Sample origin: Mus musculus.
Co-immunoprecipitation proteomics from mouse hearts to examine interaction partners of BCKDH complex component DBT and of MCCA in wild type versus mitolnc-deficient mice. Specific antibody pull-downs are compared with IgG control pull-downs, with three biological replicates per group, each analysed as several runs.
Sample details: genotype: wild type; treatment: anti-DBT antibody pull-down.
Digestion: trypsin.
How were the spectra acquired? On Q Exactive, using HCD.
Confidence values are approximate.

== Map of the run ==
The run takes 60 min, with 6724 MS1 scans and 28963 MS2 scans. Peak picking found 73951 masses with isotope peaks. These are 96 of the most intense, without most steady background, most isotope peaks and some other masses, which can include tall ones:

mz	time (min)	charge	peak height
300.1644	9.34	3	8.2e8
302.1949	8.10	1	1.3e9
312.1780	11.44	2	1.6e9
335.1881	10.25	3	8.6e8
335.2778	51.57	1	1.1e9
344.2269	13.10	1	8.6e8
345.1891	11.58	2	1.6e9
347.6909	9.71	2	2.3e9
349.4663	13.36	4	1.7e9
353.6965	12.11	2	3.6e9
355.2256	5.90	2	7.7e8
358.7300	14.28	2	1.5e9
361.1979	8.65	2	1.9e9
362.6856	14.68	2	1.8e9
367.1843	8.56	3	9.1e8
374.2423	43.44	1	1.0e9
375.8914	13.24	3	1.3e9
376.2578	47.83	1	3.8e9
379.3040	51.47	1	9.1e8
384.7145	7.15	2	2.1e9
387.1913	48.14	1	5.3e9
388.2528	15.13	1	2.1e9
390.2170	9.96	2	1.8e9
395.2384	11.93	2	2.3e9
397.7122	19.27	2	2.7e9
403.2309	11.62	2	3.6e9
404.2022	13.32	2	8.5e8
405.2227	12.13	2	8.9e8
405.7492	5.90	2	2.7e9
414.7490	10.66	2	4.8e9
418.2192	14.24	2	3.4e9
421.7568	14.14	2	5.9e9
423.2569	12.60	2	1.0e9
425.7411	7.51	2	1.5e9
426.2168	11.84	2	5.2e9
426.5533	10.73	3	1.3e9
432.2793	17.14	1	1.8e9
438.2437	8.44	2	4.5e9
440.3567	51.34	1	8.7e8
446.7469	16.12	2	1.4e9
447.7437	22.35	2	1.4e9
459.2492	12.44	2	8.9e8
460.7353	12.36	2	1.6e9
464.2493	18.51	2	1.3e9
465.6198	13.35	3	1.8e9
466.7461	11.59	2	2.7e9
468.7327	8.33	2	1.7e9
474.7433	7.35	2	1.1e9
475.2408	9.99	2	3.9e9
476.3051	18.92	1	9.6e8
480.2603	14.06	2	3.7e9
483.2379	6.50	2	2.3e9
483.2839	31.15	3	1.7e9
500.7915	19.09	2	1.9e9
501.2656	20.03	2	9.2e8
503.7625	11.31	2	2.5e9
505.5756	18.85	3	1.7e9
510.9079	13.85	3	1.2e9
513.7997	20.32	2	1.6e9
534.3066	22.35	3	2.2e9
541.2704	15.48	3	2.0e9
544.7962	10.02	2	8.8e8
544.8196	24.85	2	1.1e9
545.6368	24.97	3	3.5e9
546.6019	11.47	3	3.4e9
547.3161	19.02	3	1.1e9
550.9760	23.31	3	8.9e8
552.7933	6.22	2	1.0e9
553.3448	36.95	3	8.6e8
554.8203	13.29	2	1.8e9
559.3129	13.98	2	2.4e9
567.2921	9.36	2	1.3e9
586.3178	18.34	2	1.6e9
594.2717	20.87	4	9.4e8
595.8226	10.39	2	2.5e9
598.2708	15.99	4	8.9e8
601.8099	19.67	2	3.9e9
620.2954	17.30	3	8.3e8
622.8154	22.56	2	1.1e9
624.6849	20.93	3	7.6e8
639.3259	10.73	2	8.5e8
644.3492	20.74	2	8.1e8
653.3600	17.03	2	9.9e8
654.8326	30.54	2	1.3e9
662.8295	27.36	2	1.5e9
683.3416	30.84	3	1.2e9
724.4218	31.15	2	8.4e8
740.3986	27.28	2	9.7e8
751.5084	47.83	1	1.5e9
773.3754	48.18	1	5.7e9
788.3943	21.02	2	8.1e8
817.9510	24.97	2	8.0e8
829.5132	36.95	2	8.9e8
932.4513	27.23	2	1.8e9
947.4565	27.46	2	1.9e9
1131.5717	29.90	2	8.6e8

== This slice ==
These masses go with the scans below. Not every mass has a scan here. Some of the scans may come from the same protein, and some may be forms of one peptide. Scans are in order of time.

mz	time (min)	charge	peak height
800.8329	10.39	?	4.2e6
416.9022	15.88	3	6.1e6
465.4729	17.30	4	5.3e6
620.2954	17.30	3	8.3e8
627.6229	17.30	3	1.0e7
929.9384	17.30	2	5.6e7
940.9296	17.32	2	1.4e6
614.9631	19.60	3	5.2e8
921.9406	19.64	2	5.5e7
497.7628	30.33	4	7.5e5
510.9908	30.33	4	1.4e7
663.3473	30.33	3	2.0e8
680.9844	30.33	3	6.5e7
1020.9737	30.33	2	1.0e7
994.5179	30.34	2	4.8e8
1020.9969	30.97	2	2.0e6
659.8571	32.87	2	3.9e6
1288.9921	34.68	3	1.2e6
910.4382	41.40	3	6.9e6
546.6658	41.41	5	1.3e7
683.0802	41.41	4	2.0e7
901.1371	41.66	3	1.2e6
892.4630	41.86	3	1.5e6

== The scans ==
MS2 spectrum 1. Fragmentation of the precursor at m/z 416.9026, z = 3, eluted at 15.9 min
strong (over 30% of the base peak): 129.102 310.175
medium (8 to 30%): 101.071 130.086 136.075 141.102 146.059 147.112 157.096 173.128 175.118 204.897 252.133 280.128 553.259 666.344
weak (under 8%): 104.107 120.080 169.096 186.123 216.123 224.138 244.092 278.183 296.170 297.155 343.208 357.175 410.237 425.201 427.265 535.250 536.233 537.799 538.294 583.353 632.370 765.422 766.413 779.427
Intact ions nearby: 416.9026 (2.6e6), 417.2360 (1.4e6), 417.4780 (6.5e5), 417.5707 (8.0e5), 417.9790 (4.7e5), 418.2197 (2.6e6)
Interpretation: GVQK[Carbamidomethyl]ILQDYK
Estimated confidence: 70%
Runners-up: anything else (30%)
Marked peaks: immonium Q = 101.071, a2 = 129.102, y1-NH3 = 130.086, immonium Y = 136.075, y1 = 147.112, b2 = 157.096, internal-QD = 244.092, y2 = 310.175, internal-LQD = 357.175, y3 = 425.201, internal-QK[Carbamidomethyl]I = 427.265, y4-H2O = 535.250, y4-NH3 = 536.233, y8-H2O(2+) = 537.799, y8-NH3(2+) = 538.294, y4 = 553.259, b5 = 583.353, y5 = 666.344, y6 = 779.427

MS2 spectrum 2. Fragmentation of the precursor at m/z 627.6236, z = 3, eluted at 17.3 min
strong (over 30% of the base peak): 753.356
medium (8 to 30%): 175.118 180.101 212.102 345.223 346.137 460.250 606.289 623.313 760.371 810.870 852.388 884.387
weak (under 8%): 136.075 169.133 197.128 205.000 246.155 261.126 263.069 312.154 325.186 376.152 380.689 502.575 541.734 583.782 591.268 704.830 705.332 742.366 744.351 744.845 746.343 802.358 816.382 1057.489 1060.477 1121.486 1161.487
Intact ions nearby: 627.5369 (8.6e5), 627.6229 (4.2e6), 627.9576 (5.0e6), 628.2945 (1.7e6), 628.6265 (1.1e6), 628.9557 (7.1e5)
Interpretation: no reliable match

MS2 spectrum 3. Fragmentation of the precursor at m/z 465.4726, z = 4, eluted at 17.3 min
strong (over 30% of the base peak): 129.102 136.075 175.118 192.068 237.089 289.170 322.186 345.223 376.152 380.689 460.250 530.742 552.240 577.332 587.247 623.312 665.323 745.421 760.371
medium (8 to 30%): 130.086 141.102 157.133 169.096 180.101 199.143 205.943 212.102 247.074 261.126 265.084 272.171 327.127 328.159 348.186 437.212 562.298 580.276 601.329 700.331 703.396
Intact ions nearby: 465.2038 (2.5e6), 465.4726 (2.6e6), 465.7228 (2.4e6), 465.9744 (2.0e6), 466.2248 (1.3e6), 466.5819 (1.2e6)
Interpretation: IM[Oxidation]DPNIVGNEHYDVAR
Estimated confidence: 99%
Marked peaks: immonium Y = 136.075, y1 = 175.118, b2 = 261.126, internal-DPN = 327.127, y3 = 345.223, b3 = 376.152, y6(2+) = 380.689, y4 = 460.250, y9(2+) = 530.742, y10(2+) = 580.276, b5 = 587.247, y5 = 623.312, b6 = 700.331, y6 = 760.371

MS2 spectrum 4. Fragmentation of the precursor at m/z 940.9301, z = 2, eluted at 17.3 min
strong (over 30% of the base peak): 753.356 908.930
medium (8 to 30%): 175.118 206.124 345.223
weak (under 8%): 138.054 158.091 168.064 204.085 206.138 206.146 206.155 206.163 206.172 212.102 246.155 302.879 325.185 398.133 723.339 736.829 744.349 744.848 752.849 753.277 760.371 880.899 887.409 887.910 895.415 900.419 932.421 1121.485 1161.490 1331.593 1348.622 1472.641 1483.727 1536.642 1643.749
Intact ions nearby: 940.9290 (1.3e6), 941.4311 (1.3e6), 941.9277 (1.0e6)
Interpretation: IM[Oxidation]DPNIVGNEHYDVAR, carrying a sodium ion in place of a proton (+21.982 Da) at an undetermined site
Estimated confidence: 40%
Runners-up: anything else (60%)
Marked peaks: y1-NH3 = 158.091, y1 = 175.118, y2 = 246.155, y3 = 345.223, b3 = 398.133, y6 = 760.371, prec-CH4SO(2+) = 908.930, prec-NH3(2+) = 932.421, b10 = 1121.485, b13-CH4SO = 1472.641, y13 = 1483.727, b13 = 1536.642

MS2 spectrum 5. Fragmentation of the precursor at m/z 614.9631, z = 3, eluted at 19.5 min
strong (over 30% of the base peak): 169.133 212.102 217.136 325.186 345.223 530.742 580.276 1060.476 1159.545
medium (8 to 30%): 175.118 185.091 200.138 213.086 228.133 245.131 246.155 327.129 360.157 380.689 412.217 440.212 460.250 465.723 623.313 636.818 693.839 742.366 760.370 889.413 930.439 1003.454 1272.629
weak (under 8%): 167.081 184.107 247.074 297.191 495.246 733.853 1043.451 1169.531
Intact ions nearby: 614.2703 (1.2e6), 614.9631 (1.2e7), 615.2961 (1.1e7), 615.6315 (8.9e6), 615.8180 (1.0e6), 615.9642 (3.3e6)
Compared with scan 3, the neutral mass is about 15.99 Da lighter. The peaks in common include that scan's y1, y3, y4, y5, y6, y6(2+), y9(2+) and y10(2+). Shifted by that mass: that scan's b2 to 245.131, b3 to 360.157.
Interpretation: IMDPNIVGNEHYDVAR
Estimated confidence: 99%
Marked peaks: y1 = 175.118, internal-PN-CO = 184.107, internal-DP-CO = 185.091, internal-NI-CO = 200.138, internal-PN = 212.102, internal-DP = 213.086, a2 = 217.136, internal-NI = 228.133, b2 = 245.131, y2 = 246.155, internal-MD = 247.074, internal-PNI = 325.186, internal-DPN = 327.129, y3 = 345.223, b3 = 360.157, y6(2+) = 380.689, internal-DPNI = 440.212, y4 = 460.250, y13(3+) = 495.246, y9(2+) = 530.742, y10(2+) = 580.276, y5 = 623.313, y11(2+) = 636.818, y12(2+) = 693.839, y13-NH3(2+) = 733.853, y13(2+) = 742.366, y6 = 760.370, y7 = 889.413, y8 = 1003.454, y9-NH3 = 1043.451, y9 = 1060.476, y10 = 1159.545, y11 = 1272.629

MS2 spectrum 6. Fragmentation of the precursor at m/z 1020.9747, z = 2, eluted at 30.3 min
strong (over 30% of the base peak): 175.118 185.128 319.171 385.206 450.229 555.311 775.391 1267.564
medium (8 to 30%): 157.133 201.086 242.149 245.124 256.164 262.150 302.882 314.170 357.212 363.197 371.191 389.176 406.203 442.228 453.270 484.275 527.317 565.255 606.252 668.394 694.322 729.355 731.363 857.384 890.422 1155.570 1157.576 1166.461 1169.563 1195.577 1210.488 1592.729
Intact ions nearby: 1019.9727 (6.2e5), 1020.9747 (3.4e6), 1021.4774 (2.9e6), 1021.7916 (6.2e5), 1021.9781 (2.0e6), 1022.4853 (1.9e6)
Interpretation: AIAELGIYPAVDPLDSTSR plus an iron(III) ion in place of three protons (+52.911 Da), site not determined
Estimated confidence: 90%
Marked peaks: a2 = 157.133, y1 = 175.118, b2 = 185.128, internal-AE = 201.086, y2-NH3 = 245.124, b3 = 256.164, y2 = 262.150, internal-IAE = 314.170, a4 = 357.212, y3 = 363.197, internal-AELG = 371.191, b4 = 385.206, y4 = 450.229, a6 = 527.317, b6 = 555.311, y5 = 565.255, b7 = 668.394, y7 = 775.391, y11 = 1210.488

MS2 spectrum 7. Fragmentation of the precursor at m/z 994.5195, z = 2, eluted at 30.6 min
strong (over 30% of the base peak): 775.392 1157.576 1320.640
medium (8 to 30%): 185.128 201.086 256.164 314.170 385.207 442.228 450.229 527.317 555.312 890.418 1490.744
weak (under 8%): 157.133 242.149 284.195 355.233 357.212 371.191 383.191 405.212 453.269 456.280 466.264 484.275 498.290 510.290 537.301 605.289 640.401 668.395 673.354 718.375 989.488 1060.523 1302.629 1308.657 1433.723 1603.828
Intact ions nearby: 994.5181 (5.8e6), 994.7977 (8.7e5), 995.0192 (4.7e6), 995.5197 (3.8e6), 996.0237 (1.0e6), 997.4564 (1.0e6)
Against scan 6, this peptide measures about 52.91 Da lighter. The peaks in common include scan 6's b2, b3, b4, b6, b7, y4 and y7. Moved by the same mass: scan 6's y11 to 1157.576.
Interpretation: AIAELGIYPAVDPLDSTSR
Estimated confidence: 99%
Marked peaks: a2 = 157.133, b2 = 185.128, internal-AE = 201.086, b3 = 256.164, internal-LGI = 284.195, internal-IAE = 314.170, a4 = 357.212, internal-AELG = 371.191, internal-PAVD = 383.191, b4 = 385.207, y4 = 450.229, b5 = 498.290, a6 = 527.317, b6-H2O = 537.301, b6 = 555.312, a7 = 640.401, b7 = 668.395, y7 = 775.392, y8 = 890.418, y9 = 989.488, y10 = 1060.523, y11 = 1157.576, y12-H2O = 1302.629, y12 = 1320.640, y13 = 1433.723, y14 = 1490.744, y15 = 1603.828

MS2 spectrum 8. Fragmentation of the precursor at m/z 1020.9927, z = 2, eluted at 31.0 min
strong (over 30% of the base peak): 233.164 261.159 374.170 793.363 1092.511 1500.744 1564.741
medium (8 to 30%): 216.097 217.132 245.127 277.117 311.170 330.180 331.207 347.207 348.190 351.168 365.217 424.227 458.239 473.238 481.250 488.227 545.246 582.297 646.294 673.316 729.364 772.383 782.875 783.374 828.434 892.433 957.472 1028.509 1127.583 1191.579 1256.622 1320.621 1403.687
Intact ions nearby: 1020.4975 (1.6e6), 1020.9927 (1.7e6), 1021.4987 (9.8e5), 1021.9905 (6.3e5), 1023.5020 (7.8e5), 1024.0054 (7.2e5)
Interpretation: FLSQPFQ[Deamidated]VAEVFTGHM[Oxidation]GK isolated at M+1
Estimated confidence: 90%
Marked peaks: internal-SQ = 216.097, internal-PF-CO = 217.132, a2 = 233.164, internal-PF = 245.127, b2 = 261.159, internal-FQ[Deamidated] = 277.117, b3-H2O = 330.180, b3 = 348.190, y3 = 351.168, internal-PFQ[Deamidated] = 374.170, y4-CH4SO = 424.227, b4-H2O = 458.239, internal-PFQ[Deamidated]V = 473.238, y5-CH4SO = 481.250, y4 = 488.227, y5 = 545.246, y6-CH4SO = 582.297, y6 = 646.294, internal-PFQ[Deamidated]VAE = 673.316, y7-CH4SO = 729.364, y14(2+) = 782.875, y14(2+) M+1 = 783.374, y7 = 793.363, y8-CH4SO = 828.434, y8 = 892.433, y9-CH4SO = 957.472, y10-CH4SO = 1028.509, y10 = 1092.511, y11-CH4SO = 1127.583, y11 = 1191.579, y12-CH4SO = 1256.622, y12 = 1320.621, y13-CH4SO = 1403.687, y14-CH4SO = 1500.744, y14 = 1564.741

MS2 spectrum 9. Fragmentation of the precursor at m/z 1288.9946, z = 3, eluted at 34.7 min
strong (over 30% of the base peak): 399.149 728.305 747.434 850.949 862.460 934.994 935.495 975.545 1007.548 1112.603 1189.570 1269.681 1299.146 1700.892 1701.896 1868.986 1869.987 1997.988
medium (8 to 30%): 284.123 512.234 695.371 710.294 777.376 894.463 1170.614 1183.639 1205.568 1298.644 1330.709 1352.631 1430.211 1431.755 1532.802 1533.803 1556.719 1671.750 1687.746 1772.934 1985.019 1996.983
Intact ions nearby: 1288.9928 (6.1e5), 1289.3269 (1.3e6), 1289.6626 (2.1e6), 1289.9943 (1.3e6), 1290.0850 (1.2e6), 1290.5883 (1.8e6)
Interpretation: not identified

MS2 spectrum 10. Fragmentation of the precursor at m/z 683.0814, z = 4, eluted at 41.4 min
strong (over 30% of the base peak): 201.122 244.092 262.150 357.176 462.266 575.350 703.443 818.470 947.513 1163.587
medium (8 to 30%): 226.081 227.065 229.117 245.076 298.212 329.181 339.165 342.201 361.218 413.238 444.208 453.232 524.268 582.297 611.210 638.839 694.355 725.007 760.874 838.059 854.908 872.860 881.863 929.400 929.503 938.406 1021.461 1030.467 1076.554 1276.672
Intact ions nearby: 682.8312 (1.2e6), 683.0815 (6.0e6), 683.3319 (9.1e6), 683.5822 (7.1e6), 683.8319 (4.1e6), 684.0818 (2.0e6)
Interpretation: SLQDIIAILGM[Oxidation]DELSEEDKLTVSR with a calcium ion in place of two protons (+37.947 Da); the site is not settled
Estimated confidence: 90%
Marked peaks: b2 = 201.122, internal-ED-H2O = 227.065, internal-DI = 229.117, internal-QD = 244.092, internal-ED = 245.076, y2 = 262.150, internal-IIA = 298.212, b3 = 329.181, internal-DII = 342.201, internal-LQD = 357.176, y3 = 361.218, internal-DIIA = 413.238, b4 = 444.208, y4 = 462.266, y5 = 575.350, y10(2+) = 582.297, y11(2+) = 638.839, y12-H2O(2+) = 694.355, y6 = 703.443, y7 = 818.470, y8-H2O = 929.503, y8 = 947.513, y9 = 1076.554, y10 = 1163.587, y11 = 1276.672

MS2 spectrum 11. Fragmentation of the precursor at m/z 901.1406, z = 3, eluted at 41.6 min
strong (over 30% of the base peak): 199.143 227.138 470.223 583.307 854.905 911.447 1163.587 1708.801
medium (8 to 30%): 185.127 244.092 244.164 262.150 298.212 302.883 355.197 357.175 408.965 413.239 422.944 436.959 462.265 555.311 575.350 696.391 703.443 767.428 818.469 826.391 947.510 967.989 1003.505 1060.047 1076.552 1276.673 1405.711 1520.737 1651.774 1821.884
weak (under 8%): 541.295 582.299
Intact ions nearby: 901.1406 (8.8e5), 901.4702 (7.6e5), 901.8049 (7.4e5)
Against scan 10, the neutral mass is about 27.90 Da lighter. The peaks in common include scan 10's y5, y6, y7, y8, y9, y10, y10(2+) and y11.
Interpretation: [Delta:H(2)C(2)]-SLQDIIAILGMDELSEEDKLTVSR
Estimated confidence: 90%
Marked peaks: internal-IA = 185.127, a2 = 199.143, b2 = 227.138, internal-QD = 244.092, y2 = 262.150, internal-IIA = 298.212, b3 = 355.197, internal-LQD = 357.175, internal-DIIA = 413.239, y4 = 462.265, b4 = 470.223, a5 = 555.311, y5 = 575.350, y10(2+) = 582.299, b5 = 583.307, b6 = 696.391, y6 = 703.443, b7 = 767.428, y7 = 818.469, y14(2+) = 826.391, y15(2+) = 854.905, y16(2+) = 911.447, y8 = 947.510, y17(2+) = 967.989, y18(2+) = 1003.505, y19(2+) = 1060.047, y9 = 1076.552, y10 = 1163.587, y11 = 1276.673, y12 = 1405.711, y13 = 1520.737, y14 = 1651.774, y15 = 1708.801, y16 = 1821.884

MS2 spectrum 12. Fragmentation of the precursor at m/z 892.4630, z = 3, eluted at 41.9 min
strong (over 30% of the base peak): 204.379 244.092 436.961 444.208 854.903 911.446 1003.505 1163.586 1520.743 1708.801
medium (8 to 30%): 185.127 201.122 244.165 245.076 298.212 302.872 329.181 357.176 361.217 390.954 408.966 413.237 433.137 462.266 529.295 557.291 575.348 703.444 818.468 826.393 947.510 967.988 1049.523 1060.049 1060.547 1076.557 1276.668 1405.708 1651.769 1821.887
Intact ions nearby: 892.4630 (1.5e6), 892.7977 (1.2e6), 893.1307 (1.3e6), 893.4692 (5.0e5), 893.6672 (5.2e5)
Compared with scan 11, the neutral mass is about 26.03 Da lighter. Recurring here: that scan's y14(2+), y15, y15(2+), y16, y16(2+), y17(2+), y18(2+) and y19(2+).
Interpretation: SLQDIIAILGMDELSEEDKLTVSR
Estimated confidence: 99%
Marked peaks: internal-IA = 185.127, b2 = 201.122, internal-QD = 244.092, internal-DE = 245.076, internal-IIA = 298.212, b3 = 329.181, internal-LQD = 357.176, y3 = 361.217, internal-DIIA = 413.237, internal-GMDE = 433.137, b4 = 444.208, y4 = 462.266, a5 = 529.295, b5 = 557.291, y5 = 575.348, y6 = 703.444, y7 = 818.468, y14(2+) = 826.393, y15(2+) = 854.903, y16(2+) = 911.446, y8 = 947.510, y17(2+) = 967.988, y18(2+) = 1003.505, y19(2+) = 1060.049, y19(2+) M+1 = 1060.547, y9 = 1076.557, y10 = 1163.586, y11 = 1276.668, y12 = 1405.708, y13 = 1520.743, y14 = 1651.769, y15 = 1708.801, y16 = 1821.887

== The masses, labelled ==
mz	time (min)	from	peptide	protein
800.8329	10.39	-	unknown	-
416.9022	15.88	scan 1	GVQK[Carbamidomethyl]ILQDYK (uncertain)	Atp5f1b, if the peptide is right
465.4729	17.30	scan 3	IM[Oxidation]DPNIVGNEHYDVAR	Atp5f1b
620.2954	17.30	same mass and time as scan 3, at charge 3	IM[Oxidation]DPNIVGNEHYDVAR	Atp5f1b
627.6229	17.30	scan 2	unknown	-
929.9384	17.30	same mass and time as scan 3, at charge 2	IM[Oxidation]DPNIVGNEHYDVAR	Atp5f1b
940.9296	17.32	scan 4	IM[Oxidation]DPNIVGNEHYDVAR, carrying a sodium ion in place of a proton (+21.982 Da) at an undetermined site (only a guess)	Atp5f1b, if the peptide is right
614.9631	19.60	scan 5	IMDPNIVGNEHYDVAR	Atp5f1b
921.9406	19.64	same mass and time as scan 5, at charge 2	IMDPNIVGNEHYDVAR	Atp5f1b
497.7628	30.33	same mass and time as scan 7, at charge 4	AIAELGIYPAVDPLDSTSR	Atp5f1b
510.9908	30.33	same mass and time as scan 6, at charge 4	AIAELGIYPAVDPLDSTSR with an iron(III) ion in place of three protons (+52.911 Da); the site is not settled	Atp5f1b
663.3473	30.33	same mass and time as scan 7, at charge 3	AIAELGIYPAVDPLDSTSR	Atp5f1b
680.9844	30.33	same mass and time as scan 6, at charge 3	AIAELGIYPAVDPLDSTSR plus an iron(III) ion in place of three protons (+52.911 Da), site not determined	Atp5f1b
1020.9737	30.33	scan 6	AIAELGIYPAVDPLDSTSR with an iron(III) ion in place of three protons (+52.911 Da) (unlocalised)	Atp5f1b
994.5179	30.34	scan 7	AIAELGIYPAVDPLDSTSR	Atp5f1b
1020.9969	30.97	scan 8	FLSQPFQ[Deamidated]VAEVFTGHM[Oxidation]GK isolated at M+1	Atp5f1b
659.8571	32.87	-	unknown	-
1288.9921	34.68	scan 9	unknown	-
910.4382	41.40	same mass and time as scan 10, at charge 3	SLQDIIAILGM[Oxidation]DELSEEDKLTVSR, carrying a calcium ion in place of two protons (+37.947 Da) at an undetermined site	Atp5f1b
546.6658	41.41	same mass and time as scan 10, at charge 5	SLQDIIAILGM[Oxidation]DELSEEDKLTVSR, carrying a calcium ion in place of two protons (+37.947 Da) at an undetermined site	Atp5f1b
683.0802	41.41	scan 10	SLQDIIAILGM[Oxidation]DELSEEDKLTVSR and a calcium ion in place of two protons (+37.947 Da), position not fixed by the fragments	Atp5f1b
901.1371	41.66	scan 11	[Delta:H(2)C(2)]-SLQDIIAILGMDELSEEDKLTVSR	Atp5f1b
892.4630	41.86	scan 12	SLQDIIAILGMDELSEEDKLTVSR	Atp5f1b

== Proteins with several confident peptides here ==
- Scans 3, 5, 6, 7, 8, 10, 11 and 12: 4 peptides of ATP synthase F(1) complex catalytic subunit beta, mitochondrial (Atp5f1b, P56480). These scans cover residues 388-422, 433-456 and 463-480 of its 529 residues. Scans 1 and 4 may belong here too.